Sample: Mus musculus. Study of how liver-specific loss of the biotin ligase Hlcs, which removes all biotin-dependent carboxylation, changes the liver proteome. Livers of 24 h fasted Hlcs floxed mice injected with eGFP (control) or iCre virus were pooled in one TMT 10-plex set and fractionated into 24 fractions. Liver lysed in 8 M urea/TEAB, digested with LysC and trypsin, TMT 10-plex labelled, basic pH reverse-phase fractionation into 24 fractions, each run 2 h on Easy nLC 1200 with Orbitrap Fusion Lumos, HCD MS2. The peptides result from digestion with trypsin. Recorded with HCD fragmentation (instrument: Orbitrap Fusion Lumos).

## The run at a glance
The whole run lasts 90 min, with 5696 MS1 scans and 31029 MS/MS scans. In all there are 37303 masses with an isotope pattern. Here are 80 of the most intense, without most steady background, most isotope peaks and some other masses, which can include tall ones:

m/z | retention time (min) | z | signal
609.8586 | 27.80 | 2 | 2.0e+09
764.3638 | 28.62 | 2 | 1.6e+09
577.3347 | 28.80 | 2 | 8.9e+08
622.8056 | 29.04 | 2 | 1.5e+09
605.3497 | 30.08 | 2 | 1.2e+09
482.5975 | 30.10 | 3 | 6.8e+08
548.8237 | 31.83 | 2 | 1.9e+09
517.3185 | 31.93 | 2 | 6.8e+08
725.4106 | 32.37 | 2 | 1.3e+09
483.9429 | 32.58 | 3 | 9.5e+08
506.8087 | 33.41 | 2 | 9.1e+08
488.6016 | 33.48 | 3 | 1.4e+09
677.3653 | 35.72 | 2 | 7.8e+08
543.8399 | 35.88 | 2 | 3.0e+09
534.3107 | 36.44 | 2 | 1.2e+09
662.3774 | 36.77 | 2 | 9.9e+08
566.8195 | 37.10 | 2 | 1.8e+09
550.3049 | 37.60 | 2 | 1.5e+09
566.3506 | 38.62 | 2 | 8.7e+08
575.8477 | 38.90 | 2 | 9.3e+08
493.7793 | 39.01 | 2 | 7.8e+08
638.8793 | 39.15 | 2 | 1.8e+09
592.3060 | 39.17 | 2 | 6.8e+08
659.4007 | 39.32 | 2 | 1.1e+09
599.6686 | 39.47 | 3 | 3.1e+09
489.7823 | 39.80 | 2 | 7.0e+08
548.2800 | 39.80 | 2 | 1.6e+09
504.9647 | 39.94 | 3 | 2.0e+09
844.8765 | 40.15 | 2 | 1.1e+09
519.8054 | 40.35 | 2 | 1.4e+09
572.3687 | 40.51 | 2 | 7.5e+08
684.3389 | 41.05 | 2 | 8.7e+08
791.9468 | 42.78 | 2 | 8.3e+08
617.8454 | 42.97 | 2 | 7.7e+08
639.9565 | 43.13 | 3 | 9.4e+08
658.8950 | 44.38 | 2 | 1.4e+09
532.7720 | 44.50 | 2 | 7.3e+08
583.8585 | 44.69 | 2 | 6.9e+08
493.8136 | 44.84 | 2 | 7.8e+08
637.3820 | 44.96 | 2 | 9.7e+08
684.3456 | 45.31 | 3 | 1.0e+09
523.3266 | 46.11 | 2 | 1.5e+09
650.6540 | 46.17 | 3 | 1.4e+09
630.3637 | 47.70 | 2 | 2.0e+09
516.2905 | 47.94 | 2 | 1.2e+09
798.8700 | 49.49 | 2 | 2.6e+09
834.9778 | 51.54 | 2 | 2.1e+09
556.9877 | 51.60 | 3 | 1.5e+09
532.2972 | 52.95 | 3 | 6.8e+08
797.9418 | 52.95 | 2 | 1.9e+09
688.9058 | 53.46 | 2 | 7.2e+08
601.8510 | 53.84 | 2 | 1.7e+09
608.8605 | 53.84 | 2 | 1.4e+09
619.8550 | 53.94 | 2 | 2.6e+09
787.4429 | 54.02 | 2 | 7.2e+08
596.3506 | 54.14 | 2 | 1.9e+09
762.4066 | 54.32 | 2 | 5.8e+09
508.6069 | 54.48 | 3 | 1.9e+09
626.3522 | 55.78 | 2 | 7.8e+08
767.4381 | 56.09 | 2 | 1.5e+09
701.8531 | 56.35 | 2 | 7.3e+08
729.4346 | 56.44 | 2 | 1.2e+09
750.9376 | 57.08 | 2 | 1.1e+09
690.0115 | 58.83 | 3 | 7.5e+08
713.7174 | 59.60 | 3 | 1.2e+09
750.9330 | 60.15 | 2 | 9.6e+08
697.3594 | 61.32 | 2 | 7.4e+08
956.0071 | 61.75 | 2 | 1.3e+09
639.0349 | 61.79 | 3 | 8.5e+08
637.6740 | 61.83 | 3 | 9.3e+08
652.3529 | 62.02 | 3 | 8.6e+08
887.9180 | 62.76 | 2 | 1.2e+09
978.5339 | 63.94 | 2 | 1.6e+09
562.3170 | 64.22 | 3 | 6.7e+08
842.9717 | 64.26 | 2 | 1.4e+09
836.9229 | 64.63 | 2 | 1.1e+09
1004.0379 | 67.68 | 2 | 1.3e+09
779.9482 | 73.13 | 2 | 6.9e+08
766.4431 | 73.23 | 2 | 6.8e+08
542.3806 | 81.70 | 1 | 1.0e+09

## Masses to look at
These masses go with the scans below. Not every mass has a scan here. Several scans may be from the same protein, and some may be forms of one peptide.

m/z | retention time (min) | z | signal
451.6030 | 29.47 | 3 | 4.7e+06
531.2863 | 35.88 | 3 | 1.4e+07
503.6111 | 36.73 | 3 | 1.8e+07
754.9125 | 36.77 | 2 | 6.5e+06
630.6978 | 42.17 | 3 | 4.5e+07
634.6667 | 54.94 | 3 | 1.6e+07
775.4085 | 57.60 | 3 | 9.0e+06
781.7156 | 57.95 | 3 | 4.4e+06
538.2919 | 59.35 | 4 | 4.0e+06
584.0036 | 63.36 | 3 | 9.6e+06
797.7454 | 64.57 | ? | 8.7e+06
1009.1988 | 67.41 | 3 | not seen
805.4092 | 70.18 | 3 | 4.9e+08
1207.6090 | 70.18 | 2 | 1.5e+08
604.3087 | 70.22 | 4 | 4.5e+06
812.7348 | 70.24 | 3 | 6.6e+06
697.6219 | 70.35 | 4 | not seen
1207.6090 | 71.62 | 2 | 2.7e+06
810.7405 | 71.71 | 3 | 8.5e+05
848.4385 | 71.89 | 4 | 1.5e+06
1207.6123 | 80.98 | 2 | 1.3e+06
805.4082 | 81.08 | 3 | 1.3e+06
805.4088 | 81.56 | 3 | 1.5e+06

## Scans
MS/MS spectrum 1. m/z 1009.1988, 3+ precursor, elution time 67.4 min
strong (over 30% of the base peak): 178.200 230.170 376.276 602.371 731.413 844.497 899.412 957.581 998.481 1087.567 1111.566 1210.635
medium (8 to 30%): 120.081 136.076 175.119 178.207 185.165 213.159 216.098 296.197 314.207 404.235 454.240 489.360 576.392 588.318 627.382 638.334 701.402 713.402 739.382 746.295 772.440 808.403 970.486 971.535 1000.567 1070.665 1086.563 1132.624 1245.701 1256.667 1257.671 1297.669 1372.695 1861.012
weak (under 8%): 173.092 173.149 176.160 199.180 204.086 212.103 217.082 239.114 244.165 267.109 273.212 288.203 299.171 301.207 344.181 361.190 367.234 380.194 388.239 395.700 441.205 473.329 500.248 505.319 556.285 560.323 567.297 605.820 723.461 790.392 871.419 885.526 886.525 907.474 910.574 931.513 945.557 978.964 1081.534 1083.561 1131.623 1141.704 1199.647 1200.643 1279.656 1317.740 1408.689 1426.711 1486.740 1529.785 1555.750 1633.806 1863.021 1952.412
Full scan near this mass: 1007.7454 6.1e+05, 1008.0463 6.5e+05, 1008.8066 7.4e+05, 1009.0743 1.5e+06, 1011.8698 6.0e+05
Peaks accounted for: 376.276 y1 | 505.319 y2 | 602.371 y3 | 731.413 y4 | 844.497 y5 | 957.581 y6 | 1070.665 y7 | 1141.704 y8 | 404.235 b2 | 567.297 b3 | 638.334 b4 | 739.382 b5 | 899.412 b6 | 998.481 b7 | 1111.566 b8 | 1210.635 b9 | 1297.669 b10 | 1426.711 b11 | 1555.750 b12 | 713.402 y4-H2O | 1279.656 b10-H2O | 1408.689 b11-H2O | 871.419 a6 | 970.486 a7 | 173.092 int. AT | 185.165 int. VL-CO | 213.159 int. VL | 216.098 int. NT | 217.082 int. SE | 299.171 int. NAI | 136.076 imm(Y) | 230.170 tag ion
Interpretation: (tmt)-SSYATC(cam)VLVSEENTNAIIIEPEK(tmt) 99%
Probably co-isolated: (tmt)-ASAELALGENNEVLK(tmt), charge 2, m/z 1008.57; its peaks: 388.239 b2 | 489.360 y2 | 588.318 b4 | 701.402 b5 | 772.440 b6 | 885.526 b7 | 945.557 y6 | 1131.623 y8

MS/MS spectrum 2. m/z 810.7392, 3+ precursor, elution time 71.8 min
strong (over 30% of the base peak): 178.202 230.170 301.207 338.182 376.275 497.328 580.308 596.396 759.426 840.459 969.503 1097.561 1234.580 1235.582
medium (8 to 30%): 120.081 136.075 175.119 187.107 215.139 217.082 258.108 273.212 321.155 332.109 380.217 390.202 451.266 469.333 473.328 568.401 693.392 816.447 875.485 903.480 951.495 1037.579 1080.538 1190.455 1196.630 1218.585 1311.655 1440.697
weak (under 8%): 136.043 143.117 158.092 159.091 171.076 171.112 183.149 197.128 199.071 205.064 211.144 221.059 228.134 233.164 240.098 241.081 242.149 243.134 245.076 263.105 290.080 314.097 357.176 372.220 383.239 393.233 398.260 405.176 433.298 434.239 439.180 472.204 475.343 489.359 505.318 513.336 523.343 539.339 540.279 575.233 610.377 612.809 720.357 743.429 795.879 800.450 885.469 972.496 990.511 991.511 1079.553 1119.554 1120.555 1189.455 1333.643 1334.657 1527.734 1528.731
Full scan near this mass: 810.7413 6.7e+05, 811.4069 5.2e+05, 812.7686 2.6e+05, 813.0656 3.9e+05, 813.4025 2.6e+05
Peaks accounted for: 175.119 y1 | 338.182 y2 | 451.266 y3 | 580.308 y4 | 693.392 y5 | 840.459 y6 | 969.503 y7 | 1097.561 y8 | 1196.630 y9 | 1311.655 y10 | 1440.697 y11 | 1527.734 y12 | 301.207 b1 | 398.260 b2 | 497.328 b3 | 596.396 b4 | 759.426 b5 | 816.447 b6 | 903.480 b7 | 990.511 b8 | 1119.554 b9 | 1234.580 b10 | 1333.643 b11 | 158.092 y1-NH3 | 321.155 y2-NH3 | 434.239 y3-NH3 | 951.495 y7-H2O | 1079.553 y8-H2O | 1080.538 y8-NH3 | 540.279 y8-H2O++ | 885.469 b7-H2O | 972.496 b8-H2O | 273.212 a1 | 469.333 a3 | 568.401 a4 | 875.485 a7 | 197.128 int. PV | 199.071 int. SE-H2O | 215.139 int. LE-CO | 217.082 int. SE | 221.059 int. M(diox)G | 228.134 int. VQ | 240.098 int. QE-H2O | 243.134 int. LE | 245.076 int. ED | 258.108 int. QE | 263.105 int. VM(diox) | 314.097 int. SED-H2O | 332.109 int. SED | 357.176 int. VQE | 390.202 int. EFL | 405.176 int. QEF | 472.204 int. EDVQ | 120.081 imm(F) | 136.075 imm(Y) | 230.170 tag ion | 991.511 b8 M+1 | 1120.555 b9 M+1 | 1235.582 b10 M+1 | 1334.657 b11 M+1 | 1528.731 y12 M+1
Interpretation: (tmt)-APVVM(diox)GSSEDVQEFLEIYR 90%

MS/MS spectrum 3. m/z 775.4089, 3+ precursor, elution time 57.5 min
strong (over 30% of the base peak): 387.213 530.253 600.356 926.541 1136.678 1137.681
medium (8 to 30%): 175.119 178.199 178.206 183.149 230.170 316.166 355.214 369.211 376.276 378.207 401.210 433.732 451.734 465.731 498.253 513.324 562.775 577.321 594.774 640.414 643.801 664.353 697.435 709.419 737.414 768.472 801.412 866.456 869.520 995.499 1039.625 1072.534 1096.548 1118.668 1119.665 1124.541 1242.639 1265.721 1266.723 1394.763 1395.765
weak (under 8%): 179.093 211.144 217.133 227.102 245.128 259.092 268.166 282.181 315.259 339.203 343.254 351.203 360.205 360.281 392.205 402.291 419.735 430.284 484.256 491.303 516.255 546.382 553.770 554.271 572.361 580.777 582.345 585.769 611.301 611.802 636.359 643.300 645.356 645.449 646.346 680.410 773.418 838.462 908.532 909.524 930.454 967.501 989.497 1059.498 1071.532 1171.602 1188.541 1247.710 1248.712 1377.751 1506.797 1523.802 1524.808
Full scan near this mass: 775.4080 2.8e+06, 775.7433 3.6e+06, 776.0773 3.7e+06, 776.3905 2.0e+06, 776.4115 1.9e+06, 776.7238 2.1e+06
Peaks accounted for: 175.119 y1 | 640.414 y6 | 697.435 y7 | 768.472 y8 | 869.520 y9 | 926.541 y10 | 1039.625 y11 | 1136.678 y12 | 1265.721 y13 | 1394.763 y14 | 1523.802 y15 | 343.254 b1 | 430.284 b2 | 577.321 b3 | 664.353 b4 | 801.412 b5 | 401.210 b5++ | 930.454 b6 | 465.731 b6++ | 1059.498 b7 | 530.253 b7++ | 1188.541 b8 | 594.774 b8++ | 643.300 b9++ | 680.410 y7-NH3 | 908.532 y10-H2O | 1118.668 y12-H2O | 1247.710 y13-H2O | 513.324 b3-CH4SO | 600.356 b4-CH4SO | 646.346 b4-H2O | 737.414 b5-CH4SO | 392.205 b5-H2O++ | 866.456 b6-CH4SO | 995.499 b7-CH4SO | 1124.541 b8-CH4SO | 585.769 b8-H2O++ | 315.259 a1 | 402.291 a2 | 636.359 a4 | 773.418 a5 | 183.149 int. PL-CO | 211.144 int. PL | 227.102 int. EP | 259.092 int. EE | 268.166 int. PLG | 282.181 int. PLA | 339.203 int. AGPL | 369.211 int. PLGT | 230.170 tag ion | 643.801 b9++ M+1 | 1119.665 y12-H2O M+1 | 1137.681 y12 M+1 | 1266.723 y13 M+1 | 1395.765 y14 M+1 | 1524.808 y15 M+1
Interpretation: (tmt)-ISM(ox)SHEEEPLGTAGPLALAR 99%

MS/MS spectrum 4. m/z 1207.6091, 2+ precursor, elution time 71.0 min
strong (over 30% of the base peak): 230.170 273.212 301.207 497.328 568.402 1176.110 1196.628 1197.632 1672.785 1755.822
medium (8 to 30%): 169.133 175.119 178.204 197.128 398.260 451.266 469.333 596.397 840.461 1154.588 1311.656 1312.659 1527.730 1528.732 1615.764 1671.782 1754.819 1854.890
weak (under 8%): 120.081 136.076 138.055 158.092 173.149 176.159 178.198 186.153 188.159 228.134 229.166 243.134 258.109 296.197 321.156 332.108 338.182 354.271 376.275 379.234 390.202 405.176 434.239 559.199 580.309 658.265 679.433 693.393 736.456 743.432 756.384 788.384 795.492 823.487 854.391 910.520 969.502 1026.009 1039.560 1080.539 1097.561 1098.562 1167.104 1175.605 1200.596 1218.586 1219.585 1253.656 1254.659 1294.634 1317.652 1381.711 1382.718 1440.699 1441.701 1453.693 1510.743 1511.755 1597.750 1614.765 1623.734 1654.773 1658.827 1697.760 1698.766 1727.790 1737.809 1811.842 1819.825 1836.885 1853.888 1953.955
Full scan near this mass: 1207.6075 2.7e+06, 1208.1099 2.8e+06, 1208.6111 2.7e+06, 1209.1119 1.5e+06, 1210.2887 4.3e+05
Compared with scan 2, the neutral mass is about 15.99 Da lighter. The peaks in common include scan 2's y5, y6, y7, y8, y9, y10, y11 and y12. Shifted by that mass: scan 2's b5 to 743.432, b10 to 1218.586, b11 to 1317.652.
Peaks accounted for: 175.119 y1 | 338.182 y2 | 451.266 y3 | 580.309 y4 | 693.393 y5 | 840.461 y6 | 969.502 y7 | 1097.561 y8 | 1196.628 y9 | 1311.656 y10 | 1440.699 y11 | 1527.730 y12 | 1614.765 y13 | 1671.782 y14 | 301.207 b1 | 398.260 b2 | 497.328 b3 | 596.397 b4 | 743.432 b5 | 1218.586 b10 | 1317.652 b11 | 158.092 y1-NH3 | 321.156 y2-NH3 | 434.239 y3-NH3 | 1080.539 y8-NH3 | 1294.634 y10-NH3 | 1597.750 y13-NH3 | 1754.819 y15-CH4SO | 1853.888 y16-CH4SO | 679.433 b5-CH4SO | 736.456 b6-CH4SO | 823.487 b7-CH4SO | 910.520 b8-CH4SO | 1039.560 b9-CH4SO | 1154.588 b10-CH4SO | 1253.656 b11-CH4SO | 1381.711 b12-CH4SO | 273.212 a1 | 469.333 a3 | 568.402 a4 | 1175.605 precursor-CH4SO++ | 296.197 int. PVV | 332.108 int. SED | 390.202 int. EFL | 405.176 int. QEF | 120.081 imm(F) | 136.076 imm(Y) | 230.170 tag ion | 1098.562 y8 M+1 | 1197.632 y9 M+1 | 1219.585 b10 M+1 | 1254.659 b11-CH4SO M+1 | 1312.659 y10 M+1 | 1382.718 b12-CH4SO M+1 | 1441.701 y11 M+1 | 1528.732 y12 M+1 | 1615.764 y13 M+1
Interpretation: (tmt)-APVVM(ox)GSSEDVQEFLEIYR 99%

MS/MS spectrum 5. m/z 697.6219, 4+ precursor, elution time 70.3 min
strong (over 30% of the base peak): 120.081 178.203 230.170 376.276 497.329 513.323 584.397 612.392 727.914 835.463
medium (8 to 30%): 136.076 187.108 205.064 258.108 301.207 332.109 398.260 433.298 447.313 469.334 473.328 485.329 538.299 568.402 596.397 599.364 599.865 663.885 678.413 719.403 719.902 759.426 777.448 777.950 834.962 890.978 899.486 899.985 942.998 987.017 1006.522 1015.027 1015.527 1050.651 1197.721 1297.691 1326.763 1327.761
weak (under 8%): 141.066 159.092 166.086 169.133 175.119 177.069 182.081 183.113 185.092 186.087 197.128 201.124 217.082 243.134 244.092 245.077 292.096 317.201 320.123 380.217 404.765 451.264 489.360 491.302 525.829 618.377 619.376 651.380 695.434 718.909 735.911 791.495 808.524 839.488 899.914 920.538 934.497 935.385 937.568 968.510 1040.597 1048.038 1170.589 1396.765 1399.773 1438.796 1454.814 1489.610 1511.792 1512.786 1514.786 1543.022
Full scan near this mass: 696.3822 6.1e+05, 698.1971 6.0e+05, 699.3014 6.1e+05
Relative to scan 2, the neutral mass is about 357.26 Da heavier. The peaks in common include scan 2's b1 and b5. Shifted by that mass: that scan's y2 to 695.434 (y3 here), y3 to 808.524 (y4 here), y4 to 937.568 (y5 here), y5 to 1050.651 (y6 here), y6 to 1197.721 (y7 here).
Peaks accounted for: 376.276 y1 | 695.434 y3 | 808.524 y4 | 404.765 y4++ | 937.568 y5 | 1050.651 y6 | 525.829 y6++ | 1197.721 y7 | 599.364 y7++ | 1326.763 y8 | 663.885 y8++ | 1454.814 y9 | 727.914 y9++ | 777.448 y10++ | 834.962 y11++ | 899.486 y12++ | 942.998 y13++ | 1015.027 y15++ | 301.207 b1 | 513.323 b3 | 612.392 b4 | 759.426 b5 | 678.413 y3-NH3 | 791.495 y4-NH3 | 920.538 y5-NH3 | 718.909 y9-H2O++ | 719.403 y9-NH3++ | 890.978 y12-NH3++ | 1006.522 y15-NH3++ | 839.488 b7-CH4SO | 1170.589 b10-CH4SO | 485.329 a3 | 584.397 a4 | 177.069 int. M(ox)G-CO | 205.064 int. M(ox)G | 217.082 int. SE | 243.134 int. LE | 245.077 int. ED | 258.108 int. QE | 292.096 int. M(ox)GS | 332.109 int. SED | 120.081 imm(F) | 136.076 imm(Y) | 230.170 tag ion | 599.865 y7++ M+1 | 719.902 y9-NH3++ M+1 | 777.950 y10++ M+1 | 835.463 y11++ M+1 | 1015.527 y15++ M+1 | 1327.761 y8 M+1
Interpretation: (tmt)-AP(ox)VVM(ox)GSSEDVQEFLEIYRK(tmt) 60% / other 40%

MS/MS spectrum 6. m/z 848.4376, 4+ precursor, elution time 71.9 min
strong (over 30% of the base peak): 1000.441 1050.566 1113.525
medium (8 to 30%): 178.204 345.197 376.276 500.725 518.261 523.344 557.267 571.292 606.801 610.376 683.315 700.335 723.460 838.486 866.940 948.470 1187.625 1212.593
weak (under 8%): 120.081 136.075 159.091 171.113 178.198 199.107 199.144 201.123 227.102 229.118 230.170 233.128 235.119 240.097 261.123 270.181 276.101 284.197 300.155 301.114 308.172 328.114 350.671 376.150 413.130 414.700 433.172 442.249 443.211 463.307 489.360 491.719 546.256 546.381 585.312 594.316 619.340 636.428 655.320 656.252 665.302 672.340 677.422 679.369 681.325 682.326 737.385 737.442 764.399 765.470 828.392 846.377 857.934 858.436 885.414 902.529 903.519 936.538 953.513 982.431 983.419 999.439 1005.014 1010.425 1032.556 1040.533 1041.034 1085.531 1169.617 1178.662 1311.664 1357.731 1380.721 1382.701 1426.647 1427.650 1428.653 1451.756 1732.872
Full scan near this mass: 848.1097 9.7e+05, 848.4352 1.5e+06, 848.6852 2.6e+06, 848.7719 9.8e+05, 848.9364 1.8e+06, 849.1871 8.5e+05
Peaks accounted for: 376.276 y1 | 523.344 y2 | 610.376 y3 | 723.460 y4 | 838.486 y5 | 953.513 y6 | 1050.566 y7 | 1187.625 y8 | 594.316 y8++ | 1357.731 y10 | 679.369 y10++ | 1732.872 y13 | 866.940 y13++ | 948.470 y14++ | 1005.014 y15++ | 1040.533 y16++ | 345.197 b1 | 442.249 b2 | 571.292 b3 | 700.335 b4 | 828.392 b5 | 885.414 b6 | 1000.441 b7 | 1113.525 b8 | 1212.593 b9 | 1311.664 b10 | 1382.701 b11 | 1032.556 y7-H2O | 1169.617 y8-H2O | 585.312 y8-H2O++ | 857.934 y13-H2O++ | 682.326 b4-H2O | 982.431 b7-H2O | 983.419 b7-NH3 | 672.340 a4 | 1085.531 a8 | 171.113 int. VA | 199.107 int. PE-CO | 199.144 int. VV | 201.123 int. LS | 227.102 int. PE | 229.118 int. DI | 233.128 int. YP-CO | 235.119 int. HP | 261.123 int. YP | 270.181 int. VVA | 284.197 int. VAL | 301.114 int. QGD | 308.172 int. GIH | 328.114 int. PDD | 376.150 int. PYD | 433.172 int. PYDG | 546.256 int. PYDGI | 656.252 int. PEEQGD | 683.315 int. PYDGIH | 120.081 imm(F) | 136.075 imm(Y) | 230.170 tag ion | 858.436 y13-H2O++ M+1 | 1041.034 y16++ M+1
Interpretation: (tmt)-DPEEQGDIVVALYPYDGIHPDDLSFK(tmt) 99%

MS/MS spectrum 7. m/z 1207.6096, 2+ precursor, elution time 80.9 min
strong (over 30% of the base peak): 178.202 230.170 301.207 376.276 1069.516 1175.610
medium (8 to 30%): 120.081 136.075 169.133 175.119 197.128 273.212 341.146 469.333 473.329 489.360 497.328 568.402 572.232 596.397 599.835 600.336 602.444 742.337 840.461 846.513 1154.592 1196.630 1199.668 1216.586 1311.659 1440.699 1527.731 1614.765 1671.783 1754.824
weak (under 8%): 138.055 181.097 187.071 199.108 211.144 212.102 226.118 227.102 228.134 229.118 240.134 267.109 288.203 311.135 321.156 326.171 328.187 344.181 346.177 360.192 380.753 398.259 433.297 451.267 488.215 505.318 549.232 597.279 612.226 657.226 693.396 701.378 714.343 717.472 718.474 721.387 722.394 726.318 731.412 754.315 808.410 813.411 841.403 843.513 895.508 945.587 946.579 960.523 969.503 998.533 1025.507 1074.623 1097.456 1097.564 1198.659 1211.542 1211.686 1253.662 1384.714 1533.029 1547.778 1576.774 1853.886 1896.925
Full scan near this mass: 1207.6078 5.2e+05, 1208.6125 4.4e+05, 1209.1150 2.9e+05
The same precursor as scan 4, but 10 min later. The peaks in common include scan 4's y7, y8, y9, y10, y11, y12, y13 and y14.
Peaks accounted for: 175.119 y1 | 451.267 y3 | 693.396 y5 | 840.461 y6 | 969.503 y7 | 1097.564 y8 | 1196.630 y9 | 1311.659 y10 | 1440.699 y11 | 1527.731 y12 | 1614.765 y13 | 1671.783 y14 | 301.207 b1 | 398.259 b2 | 497.328 b3 | 596.397 b4 | 321.156 y2-NH3 | 1754.824 y15-CH4SO | 1853.886 y16-CH4SO | 1154.592 b10-CH4SO | 1253.662 b11-CH4SO | 273.212 a1 | 469.333 a3 | 568.402 a4 | 1175.610 precursor-CH4SO++ | 346.177 int. VVM(ox) | 120.081 imm(F) | 136.075 imm(Y) | 230.170 tag ion
Interpretation: (tmt)-APVVM(ox)GSSEDVQEFLEIYR 99%

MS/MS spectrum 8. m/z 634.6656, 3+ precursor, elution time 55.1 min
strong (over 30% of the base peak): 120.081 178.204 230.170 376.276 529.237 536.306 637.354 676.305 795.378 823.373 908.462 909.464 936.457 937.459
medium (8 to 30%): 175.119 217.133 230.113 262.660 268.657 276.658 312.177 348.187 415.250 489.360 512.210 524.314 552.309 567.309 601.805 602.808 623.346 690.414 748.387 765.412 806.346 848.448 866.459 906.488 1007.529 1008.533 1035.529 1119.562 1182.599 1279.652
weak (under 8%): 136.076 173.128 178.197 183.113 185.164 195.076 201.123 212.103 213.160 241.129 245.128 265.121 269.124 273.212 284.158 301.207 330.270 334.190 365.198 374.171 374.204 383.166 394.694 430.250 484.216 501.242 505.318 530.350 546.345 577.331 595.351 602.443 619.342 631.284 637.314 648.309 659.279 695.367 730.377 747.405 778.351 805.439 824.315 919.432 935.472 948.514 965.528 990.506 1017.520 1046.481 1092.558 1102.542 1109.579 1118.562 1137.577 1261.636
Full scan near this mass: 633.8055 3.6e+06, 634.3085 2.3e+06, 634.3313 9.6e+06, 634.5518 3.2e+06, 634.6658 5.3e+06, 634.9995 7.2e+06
Peaks accounted for: 175.119 y1 | 577.331 y5 | 690.414 y6 | 805.439 y7 | 906.488 y8 | 1035.529 y9 | 1182.599 y10 | 1279.652 y11 | 301.207 b1 | 415.250 b2 | 552.309 b3 | 276.658 b3++ | 623.346 b4 | 312.177 b4++ | 1017.520 y9-H2O | 1261.636 y11-H2O | 273.212 a1 | 524.314 a3 | 595.351 a4 | 374.171 int. PFE | 120.081 imm(F) | 230.170 tag ion
Interpretation: (tmt)-ANHAPFETDISTLTR 90%

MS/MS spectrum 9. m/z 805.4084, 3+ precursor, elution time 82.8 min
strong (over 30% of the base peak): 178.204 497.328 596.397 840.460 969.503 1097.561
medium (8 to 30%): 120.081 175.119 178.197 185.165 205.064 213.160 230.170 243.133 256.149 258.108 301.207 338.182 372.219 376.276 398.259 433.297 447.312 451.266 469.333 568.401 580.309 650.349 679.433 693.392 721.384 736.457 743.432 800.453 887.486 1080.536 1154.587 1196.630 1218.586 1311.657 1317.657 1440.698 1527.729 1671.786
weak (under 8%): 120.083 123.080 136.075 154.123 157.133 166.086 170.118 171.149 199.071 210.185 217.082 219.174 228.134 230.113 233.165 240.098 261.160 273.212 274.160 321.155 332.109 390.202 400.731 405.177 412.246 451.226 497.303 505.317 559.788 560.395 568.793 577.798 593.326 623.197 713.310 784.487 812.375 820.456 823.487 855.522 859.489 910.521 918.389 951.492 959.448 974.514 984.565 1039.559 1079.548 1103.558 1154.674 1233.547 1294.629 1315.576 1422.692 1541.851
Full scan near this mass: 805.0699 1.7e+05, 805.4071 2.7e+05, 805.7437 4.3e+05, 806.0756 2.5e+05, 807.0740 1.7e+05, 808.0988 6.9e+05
The same neutral mass as scan 4, at another charge, but 12 min later. Recurring here: that scan's y6, y7, y8, y9, y10, y11, y12 and y14.
Peaks accounted for: 175.119 y1 | 338.182 y2 | 451.266 y3 | 580.309 y4 | 693.392 y5 | 840.460 y6 | 969.503 y7 | 1097.561 y8 | 1196.630 y9 | 1311.657 y10 | 1440.698 y11 | 1527.729 y12 | 1671.786 y14 | 959.448 y16++ | 301.207 b1 | 398.259 b2 | 497.328 b3 | 596.397 b4 | 743.432 b5 | 800.453 b6 | 887.486 b7 | 974.514 b8 | 1103.558 b9 | 1218.586 b10 | 1317.657 b11 | 321.155 y2-NH3 | 951.492 y7-H2O | 1079.548 y8-H2O | 1080.536 y8-NH3 | 1294.629 y10-NH3 | 1422.692 y11-H2O | 679.433 b5-CH4SO | 736.457 b6-CH4SO | 823.487 b7-CH4SO | 910.521 b8-CH4SO | 1039.559 b9-CH4SO | 1154.587 b10-CH4SO | 273.212 a1 | 469.333 a3 | 568.401 a4 | 859.489 a7 | 199.071 int. SE-H2O | 205.064 int. M(ox)G | 217.082 int. SE | 228.134 int. VQ | 230.113 int. QE-CO | 233.165 int. FL-CO | 240.098 int. QE-H2O | 243.133 int. LE | 258.108 int. QE | 261.160 int. FL | 332.109 int. SED | 390.202 int. EFL | 405.177 int. QEF | 120.081 imm(F) | 136.075 imm(Y) | 230.170 tag ion
Interpretation: (tmt)-APVVM(ox)GSSEDVQEFLEIYR 99%

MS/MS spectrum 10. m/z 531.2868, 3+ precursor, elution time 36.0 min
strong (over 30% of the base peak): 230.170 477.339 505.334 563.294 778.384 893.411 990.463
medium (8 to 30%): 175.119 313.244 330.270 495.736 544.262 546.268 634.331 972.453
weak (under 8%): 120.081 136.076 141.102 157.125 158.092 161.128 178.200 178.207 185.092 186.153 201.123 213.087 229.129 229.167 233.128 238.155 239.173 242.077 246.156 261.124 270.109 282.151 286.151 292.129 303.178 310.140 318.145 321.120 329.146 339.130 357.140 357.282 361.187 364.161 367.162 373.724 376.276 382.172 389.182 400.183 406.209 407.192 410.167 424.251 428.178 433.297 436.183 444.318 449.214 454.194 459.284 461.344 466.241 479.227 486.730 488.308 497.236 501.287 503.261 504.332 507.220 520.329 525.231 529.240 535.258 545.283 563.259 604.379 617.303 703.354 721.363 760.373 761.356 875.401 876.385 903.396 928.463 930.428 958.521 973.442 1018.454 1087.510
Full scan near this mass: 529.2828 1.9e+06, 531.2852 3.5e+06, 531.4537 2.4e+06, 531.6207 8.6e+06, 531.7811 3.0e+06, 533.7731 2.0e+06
Peaks accounted for: 175.119 y1 | 246.156 y2 | 303.178 y3 | 466.241 y4 | 563.294 y5 | 282.151 y5++ | 634.331 y6 | 721.363 y7 | 361.187 y7++ | 778.384 y8 | 893.411 y9 | 990.463 y10 | 495.736 y10++ | 1087.510 y11 | 544.262 y11++ | 505.334 b2 | 958.521 b7 | 158.092 y1-NH3 | 229.129 y2-NH3 | 286.151 y3-NH3 | 449.214 y4-NH3 | 546.268 y5-NH3 | 617.303 y6-NH3 | 703.354 y7-H2O | 760.373 y8-H2O | 761.356 y8-NH3 | 875.401 y9-H2O | 876.385 y9-NH3 | 972.453 y10-H2O | 973.442 y10-NH3 | 486.730 y10-H2O++ | 535.258 y11-H2O++ | 488.308 b2-NH3 | 330.270 a1 | 477.339 a2 | 185.092 int. PD-CO | 213.087 int. PD | 233.128 int. PY-CO | 261.124 int. PY | 270.109 int. PDG | 292.129 int. YGA | 310.140 int. PPD | 318.145 int. PYG | 357.140 int. PDGS | 367.162 int. PPDG | 389.182 int. APYG | 428.178 int. PDGSA | 454.194 int. PPDGS | 525.231 int. PPDGSA | 120.081 imm(F) | 136.076 imm(Y) | 230.170 tag ion
Interpretation: (tmt)-KFPPDGSAPYGAR 90% / K(tmt)FPPDGSAPYGAR 5%

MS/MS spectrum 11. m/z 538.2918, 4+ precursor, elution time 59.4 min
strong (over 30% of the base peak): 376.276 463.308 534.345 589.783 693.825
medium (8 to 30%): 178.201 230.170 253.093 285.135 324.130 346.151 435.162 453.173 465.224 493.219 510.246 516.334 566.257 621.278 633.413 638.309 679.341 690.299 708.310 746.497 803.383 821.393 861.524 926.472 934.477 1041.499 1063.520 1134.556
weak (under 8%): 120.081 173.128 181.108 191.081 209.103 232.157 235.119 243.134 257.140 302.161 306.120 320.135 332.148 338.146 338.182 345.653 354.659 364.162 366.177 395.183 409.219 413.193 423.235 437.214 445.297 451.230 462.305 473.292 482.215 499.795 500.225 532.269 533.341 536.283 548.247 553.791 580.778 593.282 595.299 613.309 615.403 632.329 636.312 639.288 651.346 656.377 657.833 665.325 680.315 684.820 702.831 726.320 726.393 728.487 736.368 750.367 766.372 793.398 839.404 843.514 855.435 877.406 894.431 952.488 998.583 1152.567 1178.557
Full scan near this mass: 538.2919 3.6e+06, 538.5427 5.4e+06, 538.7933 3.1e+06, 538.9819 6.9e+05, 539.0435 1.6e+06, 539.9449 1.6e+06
Peaks accounted for: 376.276 y1 | 463.308 y2 | 232.157 y2++ | 534.345 y3 | 633.413 y4 | 746.497 y5 | 861.524 y6 | 998.583 y7 | 499.795 y7++ | 656.377 y10++ | 364.162 b3 | 639.288 b5 | 726.320 b6 | 839.404 b7 | 952.488 b8 | 1152.567 b10 | 702.831 b12++ | 445.297 y2-H2O | 516.334 y3-H2O | 615.403 y4-H2O | 728.487 y5-H2O | 843.514 y6-H2O | 346.151 b3-H2O | 493.219 b4-H2O | 621.278 b5-H2O | 708.310 b6-H2O | 354.659 b6-H2O++ | 821.393 b7-H2O | 934.477 b8-H2O | 1063.520 b9-H2O | 532.269 b9-H2O++ | 1134.556 b10-H2O | 636.312 b11-H2O++ | 693.825 b12-H2O++ | 750.367 b13-H2O++ | 181.108 int. AH-CO | 209.103 int. AH | 235.119 int. PH | 243.134 int. LE | 253.093 int. HD | 257.140 int. HF-CO | 285.135 int. HF | 320.135 int. EAH-H2O | 324.130 int. AHD | 338.146 int. EAH | 366.177 int. HDI | 413.193 int. HFQ | 437.214 int. AHDI | 451.230 int. LEAH | 453.173 int. EAHD | 500.225 int. HFQS | 510.246 int. PHFQ | 120.081 imm(F) | 230.170 tag ion
Interpretation: EPHFQSLLEAHDIVASK(tmt) 99%

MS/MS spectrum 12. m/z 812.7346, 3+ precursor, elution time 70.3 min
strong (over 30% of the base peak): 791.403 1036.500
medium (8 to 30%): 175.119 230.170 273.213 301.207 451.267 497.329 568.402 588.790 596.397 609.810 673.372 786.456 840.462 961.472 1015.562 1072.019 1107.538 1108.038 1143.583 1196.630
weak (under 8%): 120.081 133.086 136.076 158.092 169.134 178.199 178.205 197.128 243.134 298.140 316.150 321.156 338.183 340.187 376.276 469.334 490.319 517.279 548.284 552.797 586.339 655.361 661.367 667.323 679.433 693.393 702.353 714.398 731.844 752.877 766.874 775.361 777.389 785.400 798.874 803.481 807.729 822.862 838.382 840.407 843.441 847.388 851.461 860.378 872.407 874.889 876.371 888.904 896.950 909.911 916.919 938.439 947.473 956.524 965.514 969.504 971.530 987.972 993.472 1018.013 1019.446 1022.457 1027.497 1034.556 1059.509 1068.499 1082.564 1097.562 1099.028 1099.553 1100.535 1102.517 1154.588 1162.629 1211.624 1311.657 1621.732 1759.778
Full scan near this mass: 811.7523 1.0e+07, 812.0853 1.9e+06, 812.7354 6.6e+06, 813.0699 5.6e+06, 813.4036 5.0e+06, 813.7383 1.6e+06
Compared with scan 7, the neutral mass is about 21.98 Da heavier. The peaks in common include scan 7's y1, y3, y5, y6, y7, y8, y9 and y10.
Peaks accounted for: 175.119 y1 | 338.183 y2 | 451.267 y3 | 693.393 y5 | 840.462 y6 | 969.504 y7 | 1097.562 y8 | 1196.630 y9 | 1311.657 y10 | 731.844 y11++ | 775.361 y12++ | 847.388 y14++ | 1068.499 y18++ | 301.207 b1 | 497.329 b3 | 596.397 b4 | 158.092 y1-NH3 | 321.156 y2-NH3 | 838.382 y14-H2O++ | 1036.500 y18-CH4SO++ | 679.433 b5-CH4SO | 1107.538 b9-H2O | 273.213 a1 | 469.334 a3 | 568.402 a4 | 791.403 precursor-CH4SO+++ | 120.081 imm(F) | 136.076 imm(Y) | 230.170 tag ion
Interpretation: (tmt)-APVVM(ox)GSSEDVQEFLEIYR plus a sodium ion in place of a proton (+21.982 Da), site not determined 90%

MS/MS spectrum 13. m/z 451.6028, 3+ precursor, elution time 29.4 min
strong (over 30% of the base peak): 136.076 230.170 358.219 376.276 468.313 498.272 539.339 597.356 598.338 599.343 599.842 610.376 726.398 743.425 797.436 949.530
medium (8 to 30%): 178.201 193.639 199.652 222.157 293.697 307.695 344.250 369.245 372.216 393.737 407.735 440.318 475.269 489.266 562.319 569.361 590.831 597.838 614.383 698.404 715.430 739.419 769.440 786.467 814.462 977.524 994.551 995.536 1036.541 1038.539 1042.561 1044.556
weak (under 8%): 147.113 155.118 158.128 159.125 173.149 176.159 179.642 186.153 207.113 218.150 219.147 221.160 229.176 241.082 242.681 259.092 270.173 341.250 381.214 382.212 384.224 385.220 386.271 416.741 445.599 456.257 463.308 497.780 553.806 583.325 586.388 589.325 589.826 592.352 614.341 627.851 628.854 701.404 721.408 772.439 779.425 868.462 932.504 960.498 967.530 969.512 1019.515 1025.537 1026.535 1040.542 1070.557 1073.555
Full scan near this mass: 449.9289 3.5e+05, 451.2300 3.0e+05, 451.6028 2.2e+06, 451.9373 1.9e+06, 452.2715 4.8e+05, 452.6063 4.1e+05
Peaks accounted for: 376.276 y1 | 539.339 y2 | 270.173 y2++ | 610.376 y3 | 739.419 y4 | 868.462 y5 | 967.530 y6 | 386.271 b1 | 193.639 b1++ | 614.383 b3 | 307.695 b3++ | 743.425 b4 | 372.216 b4++ | 814.462 b5 | 407.735 b5++ | 977.524 b6 | 489.266 b6++ | 721.408 y4-H2O | 468.313 b2-NH3 | 597.356 b3-NH3 | 726.398 b4-NH3 | 797.436 b5-NH3 | 960.498 b6-NH3 | 586.388 a3 | 715.430 a4 | 786.467 a5 | 949.530 a6 | 445.599 precursor-H2O+++ | 241.082 int. EE-H2O | 259.092 int. EE | 136.076 imm(Y) | 230.170 tag ion
Interpretation: (tmt)-RVEEAYK(tmt) 99%

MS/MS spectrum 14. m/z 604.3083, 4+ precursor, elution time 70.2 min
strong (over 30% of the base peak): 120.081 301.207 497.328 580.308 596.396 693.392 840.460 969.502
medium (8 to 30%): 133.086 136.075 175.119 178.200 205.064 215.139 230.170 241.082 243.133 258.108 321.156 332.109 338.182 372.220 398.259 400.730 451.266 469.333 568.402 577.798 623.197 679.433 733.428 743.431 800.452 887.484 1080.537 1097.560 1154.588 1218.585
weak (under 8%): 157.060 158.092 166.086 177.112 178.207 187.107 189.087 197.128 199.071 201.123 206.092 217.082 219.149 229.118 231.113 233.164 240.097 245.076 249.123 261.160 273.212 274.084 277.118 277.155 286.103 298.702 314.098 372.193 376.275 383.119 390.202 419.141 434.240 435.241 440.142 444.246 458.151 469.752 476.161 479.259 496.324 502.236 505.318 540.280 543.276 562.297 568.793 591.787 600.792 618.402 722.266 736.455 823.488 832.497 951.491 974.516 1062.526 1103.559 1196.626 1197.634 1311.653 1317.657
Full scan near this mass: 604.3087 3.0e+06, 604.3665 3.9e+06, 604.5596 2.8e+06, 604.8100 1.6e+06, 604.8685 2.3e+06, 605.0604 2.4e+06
Same neutral mass as scan 4, in a different charge state. Shared peaks include scan 4's y3, y4, y5, y6, y7, y8, y9 and y10.
Peaks accounted for: 175.119 y1 | 338.182 y2 | 451.266 y3 | 580.308 y4 | 693.392 y5 | 840.460 y6 | 969.502 y7 | 1097.560 y8 | 1196.626 y9 | 1311.653 y10 | 301.207 b1 | 398.259 b2 | 497.328 b3 | 596.396 b4 | 743.431 b5 | 800.452 b6 | 887.484 b7 | 974.516 b8 | 1103.559 b9 | 1218.585 b10 | 1317.657 b11 | 158.092 y1-NH3 | 321.156 y2-NH3 | 434.240 y3-NH3 | 562.297 y4-H2O | 951.491 y7-H2O | 1080.537 y8-NH3 | 540.280 y8-H2O++ | 679.433 b5-CH4SO | 736.455 b6-CH4SO | 823.488 b7-CH4SO | 1154.588 b10-CH4SO | 273.212 a1 | 469.333 a3 | 568.402 a4 | 189.087 int. SE-CO | 197.128 int. PV | 199.071 int. SE-H2O | 205.064 int. M(ox)G | 215.139 int. LE-CO | 217.082 int. SE | 233.164 int. FL-CO | 240.097 int. QE-H2O | 243.133 int. LE | 245.076 int. ED | 249.123 int. EF-CO | 258.108 int. QE | 261.160 int. FL | 277.118 int. EF | 277.155 int. IY | 314.098 int. SED-H2O | 332.109 int. SED | 372.193 int. EFL-H2O | 390.202 int. EFL | 419.141 int. SSED | 120.081 imm(F) | 136.075 imm(Y) | 230.170 tag ion
Interpretation: (tmt)-APVVM(ox)GSSEDVQEFLEIYR 99%

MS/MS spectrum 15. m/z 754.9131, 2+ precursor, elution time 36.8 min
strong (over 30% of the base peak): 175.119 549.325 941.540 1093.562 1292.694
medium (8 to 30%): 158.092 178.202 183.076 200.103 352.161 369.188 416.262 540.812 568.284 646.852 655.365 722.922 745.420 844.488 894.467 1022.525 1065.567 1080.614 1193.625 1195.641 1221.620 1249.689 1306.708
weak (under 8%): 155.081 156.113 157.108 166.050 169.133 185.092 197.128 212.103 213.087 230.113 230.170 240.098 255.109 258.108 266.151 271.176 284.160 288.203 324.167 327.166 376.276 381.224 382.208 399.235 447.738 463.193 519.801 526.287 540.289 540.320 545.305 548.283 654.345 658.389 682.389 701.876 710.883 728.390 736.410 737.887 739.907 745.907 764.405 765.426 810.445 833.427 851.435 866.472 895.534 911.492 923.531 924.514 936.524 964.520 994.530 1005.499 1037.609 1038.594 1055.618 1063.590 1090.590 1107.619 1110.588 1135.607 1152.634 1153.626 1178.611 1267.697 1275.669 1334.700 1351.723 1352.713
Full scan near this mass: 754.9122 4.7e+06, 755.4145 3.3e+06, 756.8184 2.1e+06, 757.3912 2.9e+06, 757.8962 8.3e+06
Peaks accounted for: 175.119 y1 | 288.203 y2 | 416.262 y3 | 545.305 y4 | 658.389 y5 | 745.420 y6 | 844.488 y7 | 941.540 y8 | 549.325 y9++ | 655.365 y11++ | 200.103 b2 | 568.284 b5 | 764.405 b7 | 851.435 b8 | 964.520 b9 | 1093.562 b10 | 1221.620 b11 | 1334.700 b12 | 157.108 y1-H2O | 158.092 y1-NH3 | 271.176 y2-NH3 | 399.235 y3-NH3 | 728.390 y6-NH3 | 923.531 y8-H2O | 924.514 y8-NH3 | 1080.614 y9-NH3 | 540.320 y9-H2O++ | 540.812 y9-NH3++ | 1195.641 y10-NH3 | 1292.694 y11-NH3 | 646.852 y11-NH3++ | 710.883 y12-NH3++ | 183.076 b2-NH3 | 324.167 b6-H2O++ | 833.427 b8-H2O | 540.289 a5 | 736.410 a7 | 936.524 a9 | 1065.567 a10 | 1193.625 a11 | 1306.708 a12 | 745.907 precursor-H2O++ | 169.133 int. PV-CO | 185.092 int. PD-CO | 197.128 int. PV | 213.087 int. PD | 230.113 int. EQ-CO | 240.098 int. EQ-H2O | 258.108 int. EQ | 266.151 int. PVS-H2O | 284.160 int. PVS | 369.188 int. PDR | 526.287 int. PVSLE | 654.345 int. PVSLEQ
Interpretation: AQPDRPVSLEQLR 99%

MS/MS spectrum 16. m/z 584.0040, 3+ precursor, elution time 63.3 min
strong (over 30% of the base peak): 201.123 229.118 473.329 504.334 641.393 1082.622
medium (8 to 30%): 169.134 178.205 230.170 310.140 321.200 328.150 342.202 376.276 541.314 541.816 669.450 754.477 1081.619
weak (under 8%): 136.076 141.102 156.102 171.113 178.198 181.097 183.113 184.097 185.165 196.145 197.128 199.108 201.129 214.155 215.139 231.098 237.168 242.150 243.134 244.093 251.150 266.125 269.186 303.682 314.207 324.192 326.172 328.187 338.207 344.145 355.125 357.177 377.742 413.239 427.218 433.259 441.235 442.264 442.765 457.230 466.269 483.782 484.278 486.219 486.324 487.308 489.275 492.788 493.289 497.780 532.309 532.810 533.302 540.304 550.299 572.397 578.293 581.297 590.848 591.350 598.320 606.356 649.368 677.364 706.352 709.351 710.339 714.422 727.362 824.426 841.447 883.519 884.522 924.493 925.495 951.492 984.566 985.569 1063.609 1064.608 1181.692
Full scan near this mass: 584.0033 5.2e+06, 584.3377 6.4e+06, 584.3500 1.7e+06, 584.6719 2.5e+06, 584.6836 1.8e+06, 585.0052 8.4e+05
Peaks accounted for: 376.276 y1 | 504.334 y2 | 641.393 y3 | 321.200 y3++ | 754.477 y4 | 377.742 y4++ | 883.519 y5 | 442.264 y5++ | 984.566 y6 | 492.788 y6++ | 1081.619 y7 | 541.314 y7++ | 590.848 y8++ | 229.118 b2 | 342.202 b3 | 457.230 b4 | 486.324 y2-H2O | 487.308 y2-NH3 | 433.259 y5-H2O++ | 483.782 y6-H2O++ | 484.278 y6-NH3++ | 1063.609 y7-H2O | 532.309 y7-H2O++ | 324.192 b3-H2O | 201.123 a2 | 314.207 a3 | 169.134 int. VP-CO | 171.113 int. PT-CO | 181.097 int. PT-H2O | 197.128 int. VP | 199.108 int. PT | 215.139 int. EI-CO | 231.098 int. TE | 243.134 int. EI | 251.150 int. IH | 266.125 int. HQ | 310.140 int. PTE-H2O | 328.150 int. PTE | 328.187 int. DIV | 427.218 int. VPTE | 441.235 int. PTEI | 578.293 int. PTEIH | 706.352 int. PTEIHQ | 230.170 tag ion | 884.522 y5 M+1
Interpretation: DILDIVPTEIHQK(tmt) 99%

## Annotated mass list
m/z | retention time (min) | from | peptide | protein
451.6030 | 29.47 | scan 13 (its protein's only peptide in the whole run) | (tmt)-RVEEAYK(tmt) | Cert1 (rests on one peptide)
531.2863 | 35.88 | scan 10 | (tmt)-KFPPDGSAPYGAR (site uncertain) | Fbp1
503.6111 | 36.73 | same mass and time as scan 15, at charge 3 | AQPDRPVSLEQLR | Adi1
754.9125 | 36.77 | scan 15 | AQPDRPVSLEQLR | Adi1
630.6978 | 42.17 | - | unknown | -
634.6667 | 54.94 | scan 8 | (tmt)-ANHAPFETDISTLTR | Fbp1
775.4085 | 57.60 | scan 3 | (tmt)-ISM(ox)SHEEEPLGTAGPLALAR | Gmppb
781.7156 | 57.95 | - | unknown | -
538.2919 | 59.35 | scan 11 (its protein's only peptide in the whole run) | EPHFQSLLEAHDIVASK(tmt) | Pals2 (rests on one peptide)
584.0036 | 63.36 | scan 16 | DILDIVPTEIHQK(tmt) | Fbp1
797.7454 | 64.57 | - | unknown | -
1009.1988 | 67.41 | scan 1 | (tmt)-SSYATC(cam)VLVSEENTNAIIIEPEK(tmt) | Fbp1
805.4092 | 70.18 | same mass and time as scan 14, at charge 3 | (tmt)-APVVM(ox)GSSEDVQEFLEIYR | Fbp1
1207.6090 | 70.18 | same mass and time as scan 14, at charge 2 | (tmt)-APVVM(ox)GSSEDVQEFLEIYR | Fbp1
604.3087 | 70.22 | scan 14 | (tmt)-APVVM(ox)GSSEDVQEFLEIYR | Fbp1
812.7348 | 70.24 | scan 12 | (tmt)-APVVM(ox)GSSEDVQEFLEIYR with a sodium ion in place of a proton (+21.982 Da); the site is not settled | Fbp1
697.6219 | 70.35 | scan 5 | (tmt)-AP(ox)VVM(ox)GSSEDVQEFLEIYRK(tmt) (uncertain) | Fbp1, if the peptide is right
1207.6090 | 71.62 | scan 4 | (tmt)-APVVM(ox)GSSEDVQEFLEIYR | Fbp1
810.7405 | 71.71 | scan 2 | (tmt)-APVVM(diox)GSSEDVQEFLEIYR | Fbp1
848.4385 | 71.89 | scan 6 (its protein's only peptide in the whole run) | (tmt)-DPEEQGDIVVALYPYDGIHPDDLSFK(tmt) | Lyn (rests on one peptide)
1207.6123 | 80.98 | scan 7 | (tmt)-APVVM(ox)GSSEDVQEFLEIYR | Fbp1
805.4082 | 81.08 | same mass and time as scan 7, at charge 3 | (tmt)-APVVM(ox)GSSEDVQEFLEIYR | Fbp1
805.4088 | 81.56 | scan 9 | (tmt)-APVVM(ox)GSSEDVQEFLEIYR | Fbp1

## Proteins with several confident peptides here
- Scans 1, 2, 4, 7, 8, 9, 10, 12, 14 and 16: 5 peptides of Fructose-1,6-bisphosphatase 1 (Fbp1, Q9QXD6). These scans cover residues 2-16, 88-110, 232-244 and 302-333 of its 338 residues. Scan 5 may belong here too.